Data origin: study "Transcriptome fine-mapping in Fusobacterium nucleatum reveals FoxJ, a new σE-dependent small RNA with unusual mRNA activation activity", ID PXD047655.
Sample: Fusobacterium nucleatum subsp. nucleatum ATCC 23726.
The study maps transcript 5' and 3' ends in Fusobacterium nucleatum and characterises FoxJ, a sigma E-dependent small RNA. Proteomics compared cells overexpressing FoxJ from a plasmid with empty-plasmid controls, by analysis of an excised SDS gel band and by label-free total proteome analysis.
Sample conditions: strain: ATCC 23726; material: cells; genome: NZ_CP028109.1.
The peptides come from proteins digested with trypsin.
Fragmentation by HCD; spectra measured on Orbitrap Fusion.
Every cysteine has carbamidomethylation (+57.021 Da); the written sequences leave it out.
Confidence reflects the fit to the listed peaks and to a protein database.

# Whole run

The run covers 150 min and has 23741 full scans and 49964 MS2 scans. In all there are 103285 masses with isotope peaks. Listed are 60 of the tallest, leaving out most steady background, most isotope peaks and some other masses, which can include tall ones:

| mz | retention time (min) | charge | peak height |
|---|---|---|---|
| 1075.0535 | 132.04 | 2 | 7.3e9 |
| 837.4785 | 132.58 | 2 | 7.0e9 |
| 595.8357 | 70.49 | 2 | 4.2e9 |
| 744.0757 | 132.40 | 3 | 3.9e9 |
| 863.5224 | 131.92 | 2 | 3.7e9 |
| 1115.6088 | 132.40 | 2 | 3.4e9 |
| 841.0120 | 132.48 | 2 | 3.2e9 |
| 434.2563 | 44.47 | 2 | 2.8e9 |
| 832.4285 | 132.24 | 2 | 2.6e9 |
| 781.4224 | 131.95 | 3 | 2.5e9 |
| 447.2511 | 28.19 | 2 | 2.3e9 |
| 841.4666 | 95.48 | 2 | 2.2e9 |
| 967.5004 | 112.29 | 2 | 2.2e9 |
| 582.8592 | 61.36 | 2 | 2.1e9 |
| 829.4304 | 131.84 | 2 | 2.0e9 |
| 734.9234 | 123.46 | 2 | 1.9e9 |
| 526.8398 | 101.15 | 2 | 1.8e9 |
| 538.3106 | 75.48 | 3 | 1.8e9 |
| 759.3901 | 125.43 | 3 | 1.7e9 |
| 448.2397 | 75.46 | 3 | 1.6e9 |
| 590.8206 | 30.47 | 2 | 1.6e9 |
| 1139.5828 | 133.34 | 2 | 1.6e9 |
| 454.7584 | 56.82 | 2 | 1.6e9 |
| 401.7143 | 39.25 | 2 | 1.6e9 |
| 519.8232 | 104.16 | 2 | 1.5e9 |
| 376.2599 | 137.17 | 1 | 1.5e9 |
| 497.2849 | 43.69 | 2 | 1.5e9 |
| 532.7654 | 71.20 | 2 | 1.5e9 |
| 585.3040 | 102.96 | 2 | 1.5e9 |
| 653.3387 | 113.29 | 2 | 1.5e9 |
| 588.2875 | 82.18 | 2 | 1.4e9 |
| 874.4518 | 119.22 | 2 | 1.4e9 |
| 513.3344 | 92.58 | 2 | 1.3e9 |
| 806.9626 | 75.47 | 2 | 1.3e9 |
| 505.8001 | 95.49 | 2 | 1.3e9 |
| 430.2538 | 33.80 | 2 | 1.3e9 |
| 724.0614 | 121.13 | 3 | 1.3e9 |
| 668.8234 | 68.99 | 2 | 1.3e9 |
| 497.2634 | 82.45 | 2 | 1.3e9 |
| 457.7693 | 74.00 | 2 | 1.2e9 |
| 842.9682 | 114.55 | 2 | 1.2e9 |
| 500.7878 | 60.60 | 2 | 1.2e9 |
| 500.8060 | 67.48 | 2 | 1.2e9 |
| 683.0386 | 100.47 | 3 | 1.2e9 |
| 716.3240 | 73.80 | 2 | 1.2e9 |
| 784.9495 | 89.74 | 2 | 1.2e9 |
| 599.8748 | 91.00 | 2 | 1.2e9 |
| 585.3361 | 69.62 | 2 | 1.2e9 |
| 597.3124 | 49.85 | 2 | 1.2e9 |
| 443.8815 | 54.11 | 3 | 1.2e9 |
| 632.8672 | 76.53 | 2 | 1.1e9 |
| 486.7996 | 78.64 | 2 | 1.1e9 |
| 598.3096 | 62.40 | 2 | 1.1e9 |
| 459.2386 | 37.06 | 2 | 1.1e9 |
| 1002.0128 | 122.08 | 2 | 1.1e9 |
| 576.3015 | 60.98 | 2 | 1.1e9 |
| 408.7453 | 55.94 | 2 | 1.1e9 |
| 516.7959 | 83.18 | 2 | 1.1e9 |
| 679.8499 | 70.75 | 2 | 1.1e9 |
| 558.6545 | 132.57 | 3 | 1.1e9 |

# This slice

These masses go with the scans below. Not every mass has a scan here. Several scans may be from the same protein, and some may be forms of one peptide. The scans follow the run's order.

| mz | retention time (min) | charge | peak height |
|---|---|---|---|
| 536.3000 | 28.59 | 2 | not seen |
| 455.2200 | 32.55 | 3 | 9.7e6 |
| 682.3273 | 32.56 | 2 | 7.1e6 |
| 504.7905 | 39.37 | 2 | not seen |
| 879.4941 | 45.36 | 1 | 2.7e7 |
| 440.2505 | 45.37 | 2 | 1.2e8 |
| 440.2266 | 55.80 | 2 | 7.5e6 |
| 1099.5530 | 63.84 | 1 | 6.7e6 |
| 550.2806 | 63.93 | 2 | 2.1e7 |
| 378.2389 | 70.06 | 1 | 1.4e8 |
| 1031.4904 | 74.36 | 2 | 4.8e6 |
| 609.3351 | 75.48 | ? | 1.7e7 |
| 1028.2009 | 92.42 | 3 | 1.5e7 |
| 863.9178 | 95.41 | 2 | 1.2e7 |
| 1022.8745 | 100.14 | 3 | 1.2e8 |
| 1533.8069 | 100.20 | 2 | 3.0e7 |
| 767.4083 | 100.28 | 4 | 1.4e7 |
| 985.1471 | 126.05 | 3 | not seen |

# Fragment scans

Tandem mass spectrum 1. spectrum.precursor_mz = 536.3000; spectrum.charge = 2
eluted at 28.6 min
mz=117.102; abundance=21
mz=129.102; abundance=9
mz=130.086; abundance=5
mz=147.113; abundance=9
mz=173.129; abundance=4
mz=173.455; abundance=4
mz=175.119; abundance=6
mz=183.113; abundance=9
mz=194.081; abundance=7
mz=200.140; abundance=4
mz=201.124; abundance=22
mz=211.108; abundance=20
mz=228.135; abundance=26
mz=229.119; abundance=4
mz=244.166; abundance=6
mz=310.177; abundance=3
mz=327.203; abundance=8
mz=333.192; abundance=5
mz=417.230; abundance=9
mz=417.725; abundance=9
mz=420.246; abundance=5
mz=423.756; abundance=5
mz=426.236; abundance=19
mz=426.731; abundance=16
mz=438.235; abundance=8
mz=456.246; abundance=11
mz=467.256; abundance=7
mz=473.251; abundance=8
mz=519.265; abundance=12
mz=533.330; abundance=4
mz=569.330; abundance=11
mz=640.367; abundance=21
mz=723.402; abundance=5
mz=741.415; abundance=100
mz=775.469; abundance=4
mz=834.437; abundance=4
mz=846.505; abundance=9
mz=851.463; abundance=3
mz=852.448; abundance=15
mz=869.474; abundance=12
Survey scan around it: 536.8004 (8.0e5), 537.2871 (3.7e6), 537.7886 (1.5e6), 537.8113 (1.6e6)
Sequences that fit:
  SLSRQPVER - toss-up
Source protein: Putative glutaconyl-CoA decarboxylase subunit gamma (HMPREF0397_0762, D5RC27), if the peptide is right
Labelled peaks:
mz=117.102; abundance=21; label=n/a
mz=129.102; abundance=9; label=n/a
mz=130.086; abundance=5; label=n/a
mz=147.113; abundance=9; label=n/a
mz=173.129; abundance=4; label=a2
mz=173.455; abundance=4; label=n/a
mz=175.119; abundance=6; label=y1
mz=183.113; abundance=9; label=b2-H2O
mz=194.081; abundance=7; label=n/a
mz=200.140; abundance=4; label=n/a
mz=201.124; abundance=22; label=b2
mz=211.108; abundance=20; label=n/a
mz=228.135; abundance=26; label=n/a
mz=229.119; abundance=4; label=n/a
mz=244.166; abundance=6; label=n/a
mz=310.177; abundance=3; label=n/a
mz=327.203; abundance=8; label=n/a
mz=333.192; abundance=5; label=n/a
mz=417.230; abundance=9; label=n/a
mz=417.725; abundance=9; label=n/a
mz=420.246; abundance=5; label=n/a
mz=423.756; abundance=5; label=n/a
mz=426.236; abundance=19; label=n/a
mz=426.731; abundance=16; label=n/a
mz=438.235; abundance=8; label=n/a
mz=456.246; abundance=11; label=n/a
mz=467.256; abundance=7; label=n/a
mz=473.251; abundance=8; label=n/a
mz=519.265; abundance=12; label=n/a
mz=533.330; abundance=4; label=n/a
mz=569.330; abundance=11; label=n/a
mz=640.367; abundance=21; label=n/a
mz=723.402; abundance=5; label=n/a
mz=741.415; abundance=100; label=n/a
mz=775.469; abundance=4; label=n/a
mz=834.437; abundance=4; label=n/a
mz=846.505; abundance=9; label=n/a
mz=851.463; abundance=3; label=n/a
mz=852.448; abundance=15; label=n/a
mz=869.474; abundance=12; label=n/a

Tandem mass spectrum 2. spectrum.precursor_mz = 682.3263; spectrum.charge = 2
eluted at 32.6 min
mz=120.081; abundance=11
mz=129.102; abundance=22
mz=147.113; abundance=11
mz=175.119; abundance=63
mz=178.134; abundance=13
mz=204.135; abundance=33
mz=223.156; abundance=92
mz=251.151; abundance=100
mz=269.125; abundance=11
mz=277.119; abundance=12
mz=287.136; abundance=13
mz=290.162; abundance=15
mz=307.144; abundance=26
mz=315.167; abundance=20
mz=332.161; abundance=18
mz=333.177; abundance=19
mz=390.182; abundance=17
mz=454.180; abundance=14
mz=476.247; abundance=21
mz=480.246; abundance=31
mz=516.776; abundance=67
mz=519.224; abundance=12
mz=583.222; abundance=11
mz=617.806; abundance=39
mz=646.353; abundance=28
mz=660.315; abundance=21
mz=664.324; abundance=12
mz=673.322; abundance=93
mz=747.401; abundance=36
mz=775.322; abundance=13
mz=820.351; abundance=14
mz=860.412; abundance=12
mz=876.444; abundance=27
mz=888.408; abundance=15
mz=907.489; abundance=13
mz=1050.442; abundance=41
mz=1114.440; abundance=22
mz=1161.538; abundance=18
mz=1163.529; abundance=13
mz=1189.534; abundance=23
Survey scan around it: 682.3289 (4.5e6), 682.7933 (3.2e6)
Sequences that fit:
  ESDRETGITAER - near certain
Source protein: Tetratricopeptide repeat protein (HMPREF0397_0968, D5RCN3)
Labelled peaks:
mz=120.081; abundance=11; label=n/a
mz=129.102; abundance=22; label=n/a
mz=147.113; abundance=11; label=n/a
mz=175.119; abundance=63; label=y1
mz=178.134; abundance=13; label=n/a
mz=204.135; abundance=33; label=n/a
mz=223.156; abundance=92; label=n/a
mz=251.151; abundance=100; label=n/a
mz=269.125; abundance=11; label=n/a
mz=277.119; abundance=12; label=n/a
mz=287.136; abundance=13; label=y2-NH3
mz=290.162; abundance=15; label=n/a
mz=307.144; abundance=26; label=n/a
mz=315.167; abundance=20; label=y6-NH3^2
mz=332.161; abundance=18; label=n/a
mz=333.177; abundance=19; label=n/a
mz=390.182; abundance=17; label=n/a
mz=454.180; abundance=14; label=n/a
mz=476.247; abundance=21; label=y4
mz=480.246; abundance=31; label=n/a
mz=516.776; abundance=67; label=y9^2
mz=519.224; abundance=12; label=n/a
mz=583.222; abundance=11; label=n/a
mz=617.806; abundance=39; label=y11^2
mz=646.353; abundance=28; label=y6
mz=660.315; abundance=21; label=n/a
mz=664.324; abundance=12; label=n/a
mz=673.322; abundance=93; label=parent-H2O^2
mz=747.401; abundance=36; label=y7
mz=775.322; abundance=13; label=b7
mz=820.351; abundance=14; label=n/a
mz=860.412; abundance=12; label=a8
mz=876.444; abundance=27; label=y8
mz=888.408; abundance=15; label=b8
mz=907.489; abundance=13; label=n/a
mz=1050.442; abundance=41; label=n/a
mz=1114.440; abundance=22; label=n/a
mz=1161.538; abundance=18; label=a11
mz=1163.529; abundance=13; label=n/a
mz=1189.534; abundance=23; label=b11

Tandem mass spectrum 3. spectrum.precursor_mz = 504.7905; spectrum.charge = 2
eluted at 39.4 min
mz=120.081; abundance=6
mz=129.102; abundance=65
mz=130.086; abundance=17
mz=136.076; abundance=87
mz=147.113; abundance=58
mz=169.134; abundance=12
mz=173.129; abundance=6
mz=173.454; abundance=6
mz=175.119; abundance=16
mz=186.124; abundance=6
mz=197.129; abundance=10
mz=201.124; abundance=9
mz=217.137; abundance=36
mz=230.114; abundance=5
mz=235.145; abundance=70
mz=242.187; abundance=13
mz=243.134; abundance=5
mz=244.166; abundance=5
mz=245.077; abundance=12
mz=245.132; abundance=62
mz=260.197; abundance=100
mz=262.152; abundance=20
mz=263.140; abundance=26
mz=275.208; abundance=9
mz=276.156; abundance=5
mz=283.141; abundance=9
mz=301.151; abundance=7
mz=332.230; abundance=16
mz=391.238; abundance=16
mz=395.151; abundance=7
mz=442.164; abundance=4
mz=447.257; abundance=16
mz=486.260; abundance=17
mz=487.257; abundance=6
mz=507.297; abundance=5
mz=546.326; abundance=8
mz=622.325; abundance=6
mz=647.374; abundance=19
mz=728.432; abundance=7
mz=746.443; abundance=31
Sequences that fit:
  YVVTVN[+0.9840]GKK - near certain
Source protein: Putative glutaconyl-CoA decarboxylase subunit gamma (HMPREF0397_0762, D5RC27)
Labelled peaks:
mz=120.081; abundance=6; label=n/a
mz=129.102; abundance=65; label=y1-H2O
mz=130.086; abundance=17; label=y1-NH3
mz=136.076; abundance=87; label=Y immonium
mz=147.113; abundance=58; label=y1
mz=169.134; abundance=12; label=n/a
mz=173.129; abundance=6; label=VT-CO internal
mz=173.454; abundance=6; label=n/a
mz=175.119; abundance=16; label=n/a
mz=186.124; abundance=6; label=GK internal
mz=197.129; abundance=10; label=n/a
mz=201.124; abundance=9; label=VT internal
mz=217.137; abundance=36; label=n/a
mz=230.114; abundance=5; label=n/a
mz=235.145; abundance=70; label=a2
mz=242.187; abundance=13; label=n/a
mz=243.134; abundance=5; label=n/a
mz=244.166; abundance=5; label=n/a
mz=245.077; abundance=12; label=n/a
mz=245.132; abundance=62; label=b2-H2O
mz=260.197; abundance=100; label=n/a
mz=262.152; abundance=20; label=n/a
mz=263.140; abundance=26; label=b2
mz=275.208; abundance=9; label=y2
mz=276.156; abundance=5; label=n/a
mz=283.141; abundance=9; label=n/a
mz=301.151; abundance=7; label=N[+0.9840]GK internal
mz=332.230; abundance=16; label=y3
mz=391.238; abundance=16; label=n/a
mz=395.151; abundance=7; label=n/a
mz=442.164; abundance=4; label=n/a
mz=447.257; abundance=16; label=y4
mz=486.260; abundance=17; label=n/a
mz=487.257; abundance=6; label=n/a
mz=507.297; abundance=5; label=n/a
mz=546.326; abundance=8; label=y5
mz=622.325; abundance=6; label=n/a
mz=647.374; abundance=19; label=y6
mz=728.432; abundance=7; label=y7-H2O
mz=746.443; abundance=31; label=y7

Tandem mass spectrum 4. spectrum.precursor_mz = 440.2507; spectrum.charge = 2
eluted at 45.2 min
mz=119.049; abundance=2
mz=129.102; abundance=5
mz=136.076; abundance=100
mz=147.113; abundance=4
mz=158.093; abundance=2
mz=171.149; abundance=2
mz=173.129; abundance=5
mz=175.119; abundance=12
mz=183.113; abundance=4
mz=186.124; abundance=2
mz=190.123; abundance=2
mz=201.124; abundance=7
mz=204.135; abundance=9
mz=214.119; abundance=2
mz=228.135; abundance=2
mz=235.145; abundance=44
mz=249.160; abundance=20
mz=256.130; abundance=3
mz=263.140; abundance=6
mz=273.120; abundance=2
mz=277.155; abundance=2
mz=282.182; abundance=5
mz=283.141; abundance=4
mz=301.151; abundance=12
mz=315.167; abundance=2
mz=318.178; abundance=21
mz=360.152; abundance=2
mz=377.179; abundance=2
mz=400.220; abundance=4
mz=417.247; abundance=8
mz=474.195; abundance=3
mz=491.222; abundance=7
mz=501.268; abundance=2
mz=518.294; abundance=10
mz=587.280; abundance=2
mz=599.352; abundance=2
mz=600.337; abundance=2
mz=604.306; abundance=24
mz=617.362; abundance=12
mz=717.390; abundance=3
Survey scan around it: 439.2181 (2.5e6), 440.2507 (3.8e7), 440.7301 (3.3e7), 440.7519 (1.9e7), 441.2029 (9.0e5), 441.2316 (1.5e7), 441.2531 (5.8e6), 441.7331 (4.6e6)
Relative to scan 3, this peptide measures about 129.08 Da lighter. Recurring here: that scan's b2 and y1. Shifted by that mass: scan 3's y4 to 318.178 (y3 here), y5 to 417.247 (y4 here), y6 to 518.294 (y5 here), y7 to 617.362 (y6 here).
Sequences that fit:
  YVVTVNGK - near certain
Source protein: Putative glutaconyl-CoA decarboxylase subunit gamma (HMPREF0397_0762, D5RC27)
Labelled peaks:
mz=119.049; abundance=2; label=n/a
mz=129.102; abundance=5; label=y1-H2O
mz=136.076; abundance=100; label=Y immonium
mz=147.113; abundance=4; label=y1
mz=158.093; abundance=2; label=n/a
mz=171.149; abundance=2; label=n/a
mz=173.129; abundance=5; label=VT-CO internal
mz=175.119; abundance=12; label=n/a
mz=183.113; abundance=4; label=VT-H2O internal
mz=186.124; abundance=2; label=y2-H2O
mz=190.123; abundance=2; label=n/a
mz=201.124; abundance=7; label=VT internal
mz=204.135; abundance=9; label=y2
mz=214.119; abundance=2; label=VN internal
mz=228.135; abundance=2; label=n/a
mz=235.145; abundance=44; label=a2
mz=249.160; abundance=20; label=n/a
mz=256.130; abundance=3; label=n/a
mz=263.140; abundance=6; label=b2
mz=273.120; abundance=2; label=n/a
mz=277.155; abundance=2; label=n/a
mz=282.182; abundance=5; label=n/a
mz=283.141; abundance=4; label=n/a
mz=301.151; abundance=12; label=y3-NH3
mz=315.167; abundance=2; label=TVN internal
mz=318.178; abundance=21; label=y3
mz=360.152; abundance=2; label=n/a
mz=377.179; abundance=2; label=n/a
mz=400.220; abundance=4; label=y4-NH3
mz=417.247; abundance=8; label=y4
mz=474.195; abundance=3; label=n/a
mz=491.222; abundance=7; label=n/a
mz=501.268; abundance=2; label=y5-NH3
mz=518.294; abundance=10; label=y5
mz=587.280; abundance=2; label=n/a
mz=599.352; abundance=2; label=y6-H2O
mz=600.337; abundance=2; label=y6-NH3
mz=604.306; abundance=24; label=n/a
mz=617.362; abundance=12; label=y6
mz=717.390; abundance=3; label=n/a
Looks chimeric with: YILNSDR, charge 2, m/z 440.73; its peaks: 175.119: y1; 277.155: b2; 377.179: y3; 491.222: y4; 604.306: y5; 717.390: y6

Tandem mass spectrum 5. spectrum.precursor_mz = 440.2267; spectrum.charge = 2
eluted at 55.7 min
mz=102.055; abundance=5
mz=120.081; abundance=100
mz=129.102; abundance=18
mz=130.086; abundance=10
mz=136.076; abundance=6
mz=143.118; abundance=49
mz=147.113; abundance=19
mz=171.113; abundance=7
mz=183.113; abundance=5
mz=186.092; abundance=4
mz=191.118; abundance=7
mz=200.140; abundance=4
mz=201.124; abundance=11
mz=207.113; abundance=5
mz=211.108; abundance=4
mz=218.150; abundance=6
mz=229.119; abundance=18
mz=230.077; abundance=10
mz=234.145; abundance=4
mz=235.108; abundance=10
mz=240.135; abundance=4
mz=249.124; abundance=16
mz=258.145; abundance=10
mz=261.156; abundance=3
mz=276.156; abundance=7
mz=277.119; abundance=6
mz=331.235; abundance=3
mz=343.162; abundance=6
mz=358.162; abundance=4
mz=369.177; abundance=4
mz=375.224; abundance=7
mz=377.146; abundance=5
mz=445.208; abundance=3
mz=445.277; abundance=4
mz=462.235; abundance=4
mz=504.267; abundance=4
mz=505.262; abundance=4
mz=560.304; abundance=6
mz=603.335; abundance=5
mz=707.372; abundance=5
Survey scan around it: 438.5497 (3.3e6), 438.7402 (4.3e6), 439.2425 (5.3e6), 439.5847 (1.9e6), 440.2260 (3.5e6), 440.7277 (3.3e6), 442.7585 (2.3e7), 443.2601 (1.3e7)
Sequences that fit:
  FEVEVEK - near certain
Source protein: Putative glutaconyl-CoA decarboxylase subunit gamma (HMPREF0397_0762, D5RC27)
Labelled peaks:
mz=102.055; abundance=5; label=E immonium
mz=120.081; abundance=100; label=F immonium
mz=129.102; abundance=18; label=y1-H2O
mz=130.086; abundance=10; label=y1-NH3
mz=136.076; abundance=6; label=n/a
mz=143.118; abundance=49; label=n/a
mz=147.113; abundance=19; label=y1
mz=171.113; abundance=7; label=n/a
mz=183.113; abundance=5; label=n/a
mz=186.092; abundance=4; label=n/a
mz=191.118; abundance=7; label=n/a
mz=200.140; abundance=4; label=n/a
mz=201.124; abundance=11; label=EV-CO internal
mz=207.113; abundance=5; label=n/a
mz=211.108; abundance=4; label=EV-H2O internal
mz=218.150; abundance=6; label=n/a
mz=229.119; abundance=18; label=EV internal
mz=230.077; abundance=10; label=n/a
mz=234.145; abundance=4; label=n/a
mz=235.108; abundance=10; label=n/a
mz=240.135; abundance=4; label=n/a
mz=249.124; abundance=16; label=a2
mz=258.145; abundance=10; label=y2-H2O
mz=261.156; abundance=3; label=n/a
mz=276.156; abundance=7; label=y2
mz=277.119; abundance=6; label=b2
mz=331.235; abundance=3; label=n/a
mz=343.162; abundance=6; label=n/a
mz=358.162; abundance=4; label=EVE internal
mz=369.177; abundance=4; label=n/a
mz=375.224; abundance=7; label=y3
mz=377.146; abundance=5; label=n/a
mz=445.208; abundance=3; label=n/a
mz=445.277; abundance=4; label=n/a
mz=462.235; abundance=4; label=n/a
mz=504.267; abundance=4; label=y4
mz=505.262; abundance=4; label=n/a
mz=560.304; abundance=6; label=n/a
mz=603.335; abundance=5; label=y5
mz=707.372; abundance=5; label=n/a

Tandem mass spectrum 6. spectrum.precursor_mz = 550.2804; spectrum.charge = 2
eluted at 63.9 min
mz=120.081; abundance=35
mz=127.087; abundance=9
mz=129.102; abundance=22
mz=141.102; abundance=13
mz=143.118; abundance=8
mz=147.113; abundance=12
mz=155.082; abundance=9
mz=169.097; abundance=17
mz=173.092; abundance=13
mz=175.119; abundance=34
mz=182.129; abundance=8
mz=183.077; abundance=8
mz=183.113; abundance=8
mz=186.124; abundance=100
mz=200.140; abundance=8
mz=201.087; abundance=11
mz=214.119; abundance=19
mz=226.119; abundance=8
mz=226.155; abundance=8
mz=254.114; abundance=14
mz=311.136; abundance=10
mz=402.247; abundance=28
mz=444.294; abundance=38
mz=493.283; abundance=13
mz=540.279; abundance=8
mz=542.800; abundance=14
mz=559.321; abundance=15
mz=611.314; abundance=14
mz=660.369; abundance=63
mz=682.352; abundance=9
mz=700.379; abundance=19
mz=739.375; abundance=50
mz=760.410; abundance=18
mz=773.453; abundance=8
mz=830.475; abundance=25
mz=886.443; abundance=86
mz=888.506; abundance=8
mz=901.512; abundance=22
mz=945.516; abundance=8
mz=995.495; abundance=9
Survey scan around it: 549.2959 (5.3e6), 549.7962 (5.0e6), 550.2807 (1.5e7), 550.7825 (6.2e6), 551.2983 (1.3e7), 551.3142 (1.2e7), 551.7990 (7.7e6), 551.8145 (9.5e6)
Sequences that fit:
  NVFGAATTYR - near certain
Source protein: Tetratricopeptide repeat protein (HMPREF0397_0968, D5RCN3)
Labelled peaks:
mz=120.081; abundance=35; label=F immonium
mz=127.087; abundance=9; label=n/a
mz=129.102; abundance=22; label=n/a
mz=141.102; abundance=13; label=n/a
mz=143.118; abundance=8; label=n/a
mz=147.113; abundance=12; label=n/a
mz=155.082; abundance=9; label=AT-H2O internal
mz=169.097; abundance=17; label=n/a
mz=173.092; abundance=13; label=AT internal
mz=175.119; abundance=34; label=y1
mz=182.129; abundance=8; label=n/a
mz=183.077; abundance=8; label=n/a
mz=183.113; abundance=8; label=n/a
mz=186.124; abundance=100; label=a2
mz=200.140; abundance=8; label=n/a
mz=201.087; abundance=11; label=n/a
mz=214.119; abundance=19; label=b2
mz=226.119; abundance=8; label=n/a
mz=226.155; abundance=8; label=n/a
mz=254.114; abundance=14; label=n/a
mz=311.136; abundance=10; label=n/a
mz=402.247; abundance=28; label=n/a
mz=444.294; abundance=38; label=n/a
mz=493.283; abundance=13; label=n/a
mz=540.279; abundance=8; label=y4
mz=542.800; abundance=14; label=n/a
mz=559.321; abundance=15; label=n/a
mz=611.314; abundance=14; label=y5
mz=660.369; abundance=63; label=n/a
mz=682.352; abundance=9; label=y6
mz=700.379; abundance=19; label=n/a
mz=739.375; abundance=50; label=y7
mz=760.410; abundance=18; label=n/a
mz=773.453; abundance=8; label=n/a
mz=830.475; abundance=25; label=n/a
mz=886.443; abundance=86; label=y8
mz=888.506; abundance=8; label=n/a
mz=901.512; abundance=22; label=n/a
mz=945.516; abundance=8; label=n/a
mz=995.495; abundance=9; label=n/a

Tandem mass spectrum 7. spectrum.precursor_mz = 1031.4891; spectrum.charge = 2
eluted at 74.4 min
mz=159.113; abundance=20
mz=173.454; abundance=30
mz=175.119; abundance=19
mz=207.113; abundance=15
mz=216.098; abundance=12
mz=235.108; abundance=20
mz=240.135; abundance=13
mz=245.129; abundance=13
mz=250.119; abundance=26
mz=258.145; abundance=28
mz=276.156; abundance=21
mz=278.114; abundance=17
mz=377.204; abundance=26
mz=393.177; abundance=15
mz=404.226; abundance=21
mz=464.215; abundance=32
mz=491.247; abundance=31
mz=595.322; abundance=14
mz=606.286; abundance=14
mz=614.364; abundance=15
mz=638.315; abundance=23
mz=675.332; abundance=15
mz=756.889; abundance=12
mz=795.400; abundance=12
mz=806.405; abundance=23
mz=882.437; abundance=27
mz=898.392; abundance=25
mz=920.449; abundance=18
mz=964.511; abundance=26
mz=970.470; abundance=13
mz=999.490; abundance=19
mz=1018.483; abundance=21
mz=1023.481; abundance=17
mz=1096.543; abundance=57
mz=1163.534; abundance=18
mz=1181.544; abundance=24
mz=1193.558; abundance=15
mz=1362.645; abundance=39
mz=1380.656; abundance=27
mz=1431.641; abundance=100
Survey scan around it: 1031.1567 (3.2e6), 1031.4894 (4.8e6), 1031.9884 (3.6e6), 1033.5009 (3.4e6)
Sequences that fit:
  YTQAISMNPNFAESYLGR - very likely
Source protein: a variant or close relative of Tetratricopeptide repeat protein (HMPREF0397_0968, D5RCN3)
Labelled peaks:
mz=159.113; abundance=20; label=n/a
mz=173.454; abundance=30; label=n/a
mz=175.119; abundance=19; label=y1
mz=207.113; abundance=15; label=n/a
mz=216.098; abundance=12; label=n/a
mz=235.108; abundance=20; label=n/a
mz=240.135; abundance=13; label=n/a
mz=245.129; abundance=13; label=n/a
mz=250.119; abundance=26; label=n/a
mz=258.145; abundance=28; label=n/a
mz=276.156; abundance=21; label=n/a
mz=278.114; abundance=17; label=n/a
mz=377.204; abundance=26; label=n/a
mz=393.177; abundance=15; label=b3
mz=404.226; abundance=21; label=n/a
mz=464.215; abundance=32; label=b4
mz=491.247; abundance=31; label=n/a
mz=595.322; abundance=14; label=y5
mz=606.286; abundance=14; label=n/a
mz=614.364; abundance=15; label=n/a
mz=638.315; abundance=23; label=n/a
mz=675.332; abundance=15; label=n/a
mz=756.889; abundance=12; label=n/a
mz=795.400; abundance=12; label=y7
mz=806.405; abundance=23; label=n/a
mz=882.437; abundance=27; label=n/a
mz=898.392; abundance=25; label=n/a
mz=920.449; abundance=18; label=n/a
mz=964.511; abundance=26; label=n/a
mz=970.470; abundance=13; label=n/a
mz=999.490; abundance=19; label=n/a
mz=1018.483; abundance=21; label=n/a
mz=1023.481; abundance=17; label=n/a
mz=1096.543; abundance=57; label=n/a
mz=1163.534; abundance=18; label=n/a
mz=1181.544; abundance=24; label=n/a
mz=1193.558; abundance=15; label=n/a
mz=1362.645; abundance=39; label=n/a
mz=1380.656; abundance=27; label=n/a
mz=1431.641; abundance=100; label=n/a

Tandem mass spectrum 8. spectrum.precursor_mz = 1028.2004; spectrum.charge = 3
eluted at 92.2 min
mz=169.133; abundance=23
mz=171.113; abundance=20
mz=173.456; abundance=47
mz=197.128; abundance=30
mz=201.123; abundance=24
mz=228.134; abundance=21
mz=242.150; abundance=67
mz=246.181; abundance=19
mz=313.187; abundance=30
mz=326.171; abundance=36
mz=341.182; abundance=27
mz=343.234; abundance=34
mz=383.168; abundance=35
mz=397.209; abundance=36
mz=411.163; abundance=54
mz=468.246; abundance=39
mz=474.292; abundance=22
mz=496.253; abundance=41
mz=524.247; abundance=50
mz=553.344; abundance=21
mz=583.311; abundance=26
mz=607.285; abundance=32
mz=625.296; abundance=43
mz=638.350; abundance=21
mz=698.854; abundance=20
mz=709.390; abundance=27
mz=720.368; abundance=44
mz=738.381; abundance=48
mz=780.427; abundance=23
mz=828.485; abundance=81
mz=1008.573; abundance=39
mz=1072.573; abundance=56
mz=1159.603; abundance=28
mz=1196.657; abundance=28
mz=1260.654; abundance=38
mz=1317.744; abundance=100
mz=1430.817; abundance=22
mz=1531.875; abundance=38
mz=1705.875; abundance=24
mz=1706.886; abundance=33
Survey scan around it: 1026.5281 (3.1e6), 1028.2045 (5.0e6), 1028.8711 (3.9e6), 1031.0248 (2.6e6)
Sequences that fit:
  VAAAPVEAAPAATATTGGTTITSPM[+15.9949]PGSILDVK - very likely
Source protein: Putative glutaconyl-CoA decarboxylase subunit gamma (HMPREF0397_0762, D5RC27)
Labelled peaks:
mz=169.133; abundance=23; label=n/a
mz=171.113; abundance=20; label=b2
mz=173.456; abundance=47; label=n/a
mz=197.128; abundance=30; label=n/a
mz=201.123; abundance=24; label=n/a
mz=228.134; abundance=21; label=n/a
mz=242.150; abundance=67; label=b3
mz=246.181; abundance=19; label=y2
mz=313.187; abundance=30; label=b4
mz=326.171; abundance=36; label=PVE internal
mz=341.182; abundance=27; label=PAAT internal
mz=343.234; abundance=34; label=n/a
mz=383.168; abundance=35; label=n/a
mz=397.209; abundance=36; label=APVE internal
mz=411.163; abundance=54; label=n/a
mz=468.246; abundance=39; label=PVEAA internal
mz=474.292; abundance=22; label=y4
mz=496.253; abundance=41; label=n/a
mz=524.247; abundance=50; label=n/a
mz=553.344; abundance=21; label=n/a
mz=583.311; abundance=26; label=PGSILD internal
mz=607.285; abundance=32; label=n/a
mz=625.296; abundance=43; label=n/a
mz=638.350; abundance=21; label=b7
mz=698.854; abundance=20; label=n/a
mz=709.390; abundance=27; label=b8
mz=720.368; abundance=44; label=n/a
mz=738.381; abundance=48; label=n/a
mz=780.427; abundance=23; label=b9
mz=828.485; abundance=81; label=y8
mz=1008.573; abundance=39; label=y10-CH4SO
mz=1072.573; abundance=56; label=y10
mz=1159.603; abundance=28; label=y11
mz=1196.657; abundance=28; label=y12-CH4SO
mz=1260.654; abundance=38; label=y12
mz=1317.744; abundance=100; label=n/a
mz=1430.817; abundance=22; label=n/a
mz=1531.875; abundance=38; label=n/a
mz=1705.875; abundance=24; label=n/a
mz=1706.886; abundance=33; label=n/a

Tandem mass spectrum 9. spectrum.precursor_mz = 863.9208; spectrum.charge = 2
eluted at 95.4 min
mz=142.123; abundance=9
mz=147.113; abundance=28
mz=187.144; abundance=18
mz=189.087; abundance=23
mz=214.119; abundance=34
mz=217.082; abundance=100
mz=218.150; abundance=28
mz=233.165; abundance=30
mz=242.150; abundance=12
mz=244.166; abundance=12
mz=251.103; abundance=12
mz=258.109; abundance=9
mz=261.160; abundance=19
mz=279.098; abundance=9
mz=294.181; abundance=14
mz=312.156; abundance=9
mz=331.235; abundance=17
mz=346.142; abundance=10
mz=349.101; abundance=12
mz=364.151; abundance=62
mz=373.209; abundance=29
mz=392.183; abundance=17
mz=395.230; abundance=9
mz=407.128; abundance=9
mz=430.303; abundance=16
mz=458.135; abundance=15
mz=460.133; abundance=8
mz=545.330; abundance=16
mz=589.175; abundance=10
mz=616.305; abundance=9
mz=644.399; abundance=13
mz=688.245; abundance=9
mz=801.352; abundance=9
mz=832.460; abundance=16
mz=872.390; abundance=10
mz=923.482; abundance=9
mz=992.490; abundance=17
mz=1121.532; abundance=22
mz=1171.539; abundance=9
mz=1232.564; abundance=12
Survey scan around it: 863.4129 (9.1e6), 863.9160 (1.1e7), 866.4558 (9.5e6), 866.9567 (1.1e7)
Sequences that fit:
  SEFLQECGMVDVIAK isolated at M+1 - very likely
Source protein: Acetyl-coenzyme A carboxylase carboxyl transferase subunit beta (accD, Q8RGA0)
Labelled peaks:
mz=142.123; abundance=9; label=n/a
mz=147.113; abundance=28; label=y1
mz=187.144; abundance=18; label=n/a
mz=189.087; abundance=23; label=a2
mz=214.119; abundance=34; label=n/a
mz=217.082; abundance=100; label=b2
mz=218.150; abundance=28; label=y2
mz=233.165; abundance=30; label=FL-CO internal
mz=242.150; abundance=12; label=LQ internal
mz=244.166; abundance=12; label=n/a
mz=251.103; abundance=12; label=n/a
mz=258.109; abundance=9; label=QE internal
mz=261.160; abundance=19; label=FL internal
mz=279.098; abundance=9; label=n/a
mz=294.181; abundance=14; label=n/a
mz=312.156; abundance=9; label=n/a
mz=331.235; abundance=17; label=y3
mz=346.142; abundance=10; label=b3-H2O
mz=349.101; abundance=12; label=CGM internal
mz=364.151; abundance=62; label=b3
mz=373.209; abundance=29; label=n/a
mz=392.183; abundance=17; label=n/a
mz=395.230; abundance=9; label=n/a
mz=407.128; abundance=9; label=n/a
mz=430.303; abundance=16; label=y4
mz=458.135; abundance=15; label=n/a
mz=460.133; abundance=8; label=n/a
mz=545.330; abundance=16; label=y5
mz=589.175; abundance=10; label=n/a
mz=616.305; abundance=9; label=n/a
mz=644.399; abundance=13; label=y6
mz=688.245; abundance=9; label=n/a
mz=801.352; abundance=9; label=n/a
mz=832.460; abundance=16; label=y8
mz=872.390; abundance=10; label=n/a
mz=923.482; abundance=9; label=n/a
mz=992.490; abundance=17; label=y9
mz=1121.532; abundance=22; label=y10
mz=1171.539; abundance=9; label=n/a
mz=1232.564; abundance=12; label=y11-NH3

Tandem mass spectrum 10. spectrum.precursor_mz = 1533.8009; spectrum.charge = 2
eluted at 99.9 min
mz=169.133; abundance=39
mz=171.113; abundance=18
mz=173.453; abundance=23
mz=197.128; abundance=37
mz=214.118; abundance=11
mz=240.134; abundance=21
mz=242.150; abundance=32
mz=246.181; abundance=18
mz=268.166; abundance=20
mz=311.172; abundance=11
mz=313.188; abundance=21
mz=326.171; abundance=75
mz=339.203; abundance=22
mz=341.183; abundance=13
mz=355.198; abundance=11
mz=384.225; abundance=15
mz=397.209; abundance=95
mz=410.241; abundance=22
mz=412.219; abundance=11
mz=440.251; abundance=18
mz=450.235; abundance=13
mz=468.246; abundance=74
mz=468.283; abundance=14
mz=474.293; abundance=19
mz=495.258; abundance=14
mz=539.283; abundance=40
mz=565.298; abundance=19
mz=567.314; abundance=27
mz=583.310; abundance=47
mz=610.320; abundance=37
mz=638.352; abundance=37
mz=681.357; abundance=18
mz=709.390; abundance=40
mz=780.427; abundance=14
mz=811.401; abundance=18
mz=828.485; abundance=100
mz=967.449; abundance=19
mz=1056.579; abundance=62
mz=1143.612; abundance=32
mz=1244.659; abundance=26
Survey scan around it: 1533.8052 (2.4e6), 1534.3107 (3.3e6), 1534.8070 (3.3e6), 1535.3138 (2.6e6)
Compared with scan 8, this peptide measures about 15.99 Da lighter. The peaks in common include scan 8's b3, b4, b7, b8, b9, y2, y4 and y8. Shifted by that mass: scan 8's y10 to 1056.579, y11 to 1143.612, y12 to 1244.659.
Sequences that fit:
  VAAAPVEAAPAATATTGGTTITSPMPGSILDVK - very likely
Source protein: Putative glutaconyl-CoA decarboxylase subunit gamma (HMPREF0397_0762, D5RC27)
Labelled peaks:
mz=169.133; abundance=39; label=n/a
mz=171.113; abundance=18; label=b2
mz=173.453; abundance=23; label=n/a
mz=197.128; abundance=37; label=n/a
mz=214.118; abundance=11; label=AAA internal
mz=240.134; abundance=21; label=AAP internal
mz=242.150; abundance=32; label=b3
mz=246.181; abundance=18; label=y2
mz=268.166; abundance=20; label=APV internal
mz=311.172; abundance=11; label=AAAP internal
mz=313.188; abundance=21; label=b4
mz=326.171; abundance=75; label=PVE internal
mz=339.203; abundance=22; label=AAPV internal
mz=341.183; abundance=13; label=PAAT internal
mz=355.198; abundance=11; label=PGSI internal
mz=384.225; abundance=15; label=n/a
mz=397.209; abundance=95; label=APVE internal
mz=410.241; abundance=22; label=b5
mz=412.219; abundance=11; label=PAATA internal
mz=440.251; abundance=18; label=n/a
mz=450.235; abundance=13; label=n/a
mz=468.246; abundance=74; label=PVEAA internal
mz=468.283; abundance=14; label=PGSIL internal
mz=474.293; abundance=19; label=y4
mz=495.258; abundance=14; label=n/a
mz=539.283; abundance=40; label=n/a
mz=565.298; abundance=19; label=PVEAAP internal
mz=567.314; abundance=27; label=n/a
mz=583.310; abundance=47; label=PGSILD internal
mz=610.320; abundance=37; label=n/a
mz=638.352; abundance=37; label=b7
mz=681.357; abundance=18; label=n/a
mz=709.390; abundance=40; label=b8
mz=780.427; abundance=14; label=b9
mz=811.401; abundance=18; label=n/a
mz=828.485; abundance=100; label=y8
mz=967.449; abundance=19; label=n/a
mz=1056.579; abundance=62; label=y10
mz=1143.612; abundance=32; label=y11
mz=1244.659; abundance=26; label=y12

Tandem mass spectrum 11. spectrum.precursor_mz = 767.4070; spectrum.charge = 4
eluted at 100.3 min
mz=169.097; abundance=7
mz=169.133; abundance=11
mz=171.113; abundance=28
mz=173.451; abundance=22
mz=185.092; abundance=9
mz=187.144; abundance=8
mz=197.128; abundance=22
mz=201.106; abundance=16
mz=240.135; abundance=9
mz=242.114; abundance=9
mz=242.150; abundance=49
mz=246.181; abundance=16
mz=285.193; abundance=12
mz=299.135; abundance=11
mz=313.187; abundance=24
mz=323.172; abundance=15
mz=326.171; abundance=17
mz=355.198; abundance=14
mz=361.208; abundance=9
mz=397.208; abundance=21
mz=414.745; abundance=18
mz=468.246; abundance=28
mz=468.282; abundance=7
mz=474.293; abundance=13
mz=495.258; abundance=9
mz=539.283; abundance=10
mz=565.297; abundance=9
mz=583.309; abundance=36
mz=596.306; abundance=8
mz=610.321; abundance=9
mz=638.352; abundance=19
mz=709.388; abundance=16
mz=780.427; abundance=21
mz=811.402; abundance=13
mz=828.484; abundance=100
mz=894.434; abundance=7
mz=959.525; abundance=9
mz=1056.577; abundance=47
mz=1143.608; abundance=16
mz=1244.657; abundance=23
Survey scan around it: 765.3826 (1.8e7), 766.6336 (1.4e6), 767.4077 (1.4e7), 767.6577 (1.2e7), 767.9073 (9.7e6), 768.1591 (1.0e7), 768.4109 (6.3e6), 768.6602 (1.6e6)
Same neutral mass as scan 10, in a different charge state and at about the same time. Shared peaks include that scan's b8, b9, y2, y4, y8, y10, y11 and y12.
Sequences that fit:
  VAAAPVEAAPAATATTGGTTITSPMPGSILDVK - very likely
Source protein: Putative glutaconyl-CoA decarboxylase subunit gamma (HMPREF0397_0762, D5RC27)
Labelled peaks:
mz=169.097; abundance=7; label=AP internal
mz=169.133; abundance=11; label=PV-CO internal
mz=171.113; abundance=28; label=b2
mz=173.451; abundance=22; label=n/a
mz=185.092; abundance=9; label=SP internal
mz=187.144; abundance=8; label=n/a
mz=197.128; abundance=22; label=PV internal
mz=201.106; abundance=16; label=n/a
mz=240.135; abundance=9; label=AAP internal
mz=242.114; abundance=9; label=PGS internal
mz=242.150; abundance=49; label=b3
mz=246.181; abundance=16; label=y2
mz=285.193; abundance=12; label=a4
mz=299.135; abundance=11; label=n/a
mz=313.187; abundance=24; label=b4
mz=323.172; abundance=15; label=n/a
mz=326.171; abundance=17; label=PVE internal
mz=355.198; abundance=14; label=PGSI internal
mz=361.208; abundance=9; label=y3
mz=397.208; abundance=21; label=APVE internal
mz=414.745; abundance=18; label=y8^2
mz=468.246; abundance=28; label=PVEAA internal
mz=468.282; abundance=7; label=PGSIL internal
mz=474.293; abundance=13; label=y4
mz=495.258; abundance=9; label=n/a
mz=539.283; abundance=10; label=n/a
mz=565.297; abundance=9; label=PVEAAP internal
mz=583.309; abundance=36; label=PGSILD internal
mz=596.306; abundance=8; label=n/a
mz=610.321; abundance=9; label=n/a
mz=638.352; abundance=19; label=b7
mz=709.388; abundance=16; label=b8
mz=780.427; abundance=21; label=b9
mz=811.402; abundance=13; label=n/a
mz=828.484; abundance=100; label=y8
mz=894.434; abundance=7; label=n/a
mz=959.525; abundance=9; label=y9
mz=1056.577; abundance=47; label=y10
mz=1143.608; abundance=16; label=y11
mz=1244.657; abundance=23; label=y12

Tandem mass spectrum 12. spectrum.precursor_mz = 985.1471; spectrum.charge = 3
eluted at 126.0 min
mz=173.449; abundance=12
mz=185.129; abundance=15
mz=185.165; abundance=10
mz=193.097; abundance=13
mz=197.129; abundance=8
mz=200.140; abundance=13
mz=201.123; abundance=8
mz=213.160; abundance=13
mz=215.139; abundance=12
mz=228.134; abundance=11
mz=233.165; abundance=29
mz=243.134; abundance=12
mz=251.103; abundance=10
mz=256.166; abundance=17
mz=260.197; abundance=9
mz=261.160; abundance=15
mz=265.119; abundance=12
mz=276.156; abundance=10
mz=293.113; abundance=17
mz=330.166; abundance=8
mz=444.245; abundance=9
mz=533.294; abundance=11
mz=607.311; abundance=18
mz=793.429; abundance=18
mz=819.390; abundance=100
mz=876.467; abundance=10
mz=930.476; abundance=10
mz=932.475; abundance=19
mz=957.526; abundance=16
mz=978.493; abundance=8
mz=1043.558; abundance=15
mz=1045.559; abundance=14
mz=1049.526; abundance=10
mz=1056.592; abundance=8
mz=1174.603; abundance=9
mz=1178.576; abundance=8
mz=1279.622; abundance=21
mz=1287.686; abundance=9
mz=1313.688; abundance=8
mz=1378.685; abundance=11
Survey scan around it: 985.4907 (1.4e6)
Sequences that fit: unidentified

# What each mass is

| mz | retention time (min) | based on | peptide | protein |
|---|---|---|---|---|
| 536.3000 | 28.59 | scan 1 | SLSRQPVER (uncertain) | Putative glutaconyl-CoA decarboxylase subunit gamma (D5RC27), if the peptide is right |
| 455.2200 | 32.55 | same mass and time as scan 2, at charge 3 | ESDRETGITAER | Tetratricopeptide repeat protein (D5RCN3) |
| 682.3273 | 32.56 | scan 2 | ESDRETGITAER | Tetratricopeptide repeat protein (D5RCN3) |
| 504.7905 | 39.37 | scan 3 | YVVTVN[+0.9840]GKK | Putative glutaconyl-CoA decarboxylase subunit gamma (D5RC27) |
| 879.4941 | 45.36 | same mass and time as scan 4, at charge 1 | YVVTVNGK | Putative glutaconyl-CoA decarboxylase subunit gamma (D5RC27) |
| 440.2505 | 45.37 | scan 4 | YVVTVNGK | Putative glutaconyl-CoA decarboxylase subunit gamma (D5RC27) |
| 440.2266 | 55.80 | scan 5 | FEVEVEK | Putative glutaconyl-CoA decarboxylase subunit gamma (D5RC27) |
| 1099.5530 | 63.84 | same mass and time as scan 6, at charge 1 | NVFGAATTYR | Tetratricopeptide repeat protein (D5RCN3) |
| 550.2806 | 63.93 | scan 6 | NVFGAATTYR | Tetratricopeptide repeat protein (D5RCN3) |
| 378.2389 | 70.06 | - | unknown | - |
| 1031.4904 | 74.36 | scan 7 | YTQAISMNPNFAESYLGR | a variant or close relative of Tetratricopeptide repeat protein (D5RCN3) |
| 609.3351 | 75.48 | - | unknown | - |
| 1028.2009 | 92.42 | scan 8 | VAAAPVEAAPAATATTGGTTITSPM[+15.9949]PGSILDVK | Putative glutaconyl-CoA decarboxylase subunit gamma (D5RC27) |
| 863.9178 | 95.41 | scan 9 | SEFLQECGMVDVIAK isolated at M+1 | accD |
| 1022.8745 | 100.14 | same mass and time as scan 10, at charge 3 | VAAAPVEAAPAATATTGGTTITSPMPGSILDVK | Putative glutaconyl-CoA decarboxylase subunit gamma (D5RC27) |
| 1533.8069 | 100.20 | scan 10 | VAAAPVEAAPAATATTGGTTITSPMPGSILDVK | Putative glutaconyl-CoA decarboxylase subunit gamma (D5RC27) |
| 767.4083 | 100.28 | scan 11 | VAAAPVEAAPAATATTGGTTITSPMPGSILDVK | Putative glutaconyl-CoA decarboxylase subunit gamma (D5RC27) |
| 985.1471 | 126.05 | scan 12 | unknown | - |

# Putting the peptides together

- Scans 2, 6 and 7: 3 peptides of Tetratricopeptide repeat protein (HMPREF0397_0968, D5RCN3) or of its close relatives.
- Scans 3, 4, 5, 8, 10 and 11: 4 peptides of Putative glutaconyl-CoA decarboxylase subunit gamma (HMPREF0397_0762, D5RC27). These scans cover residues 3-18 and 48-80 of its 134 residues. Scan 1 may belong here too.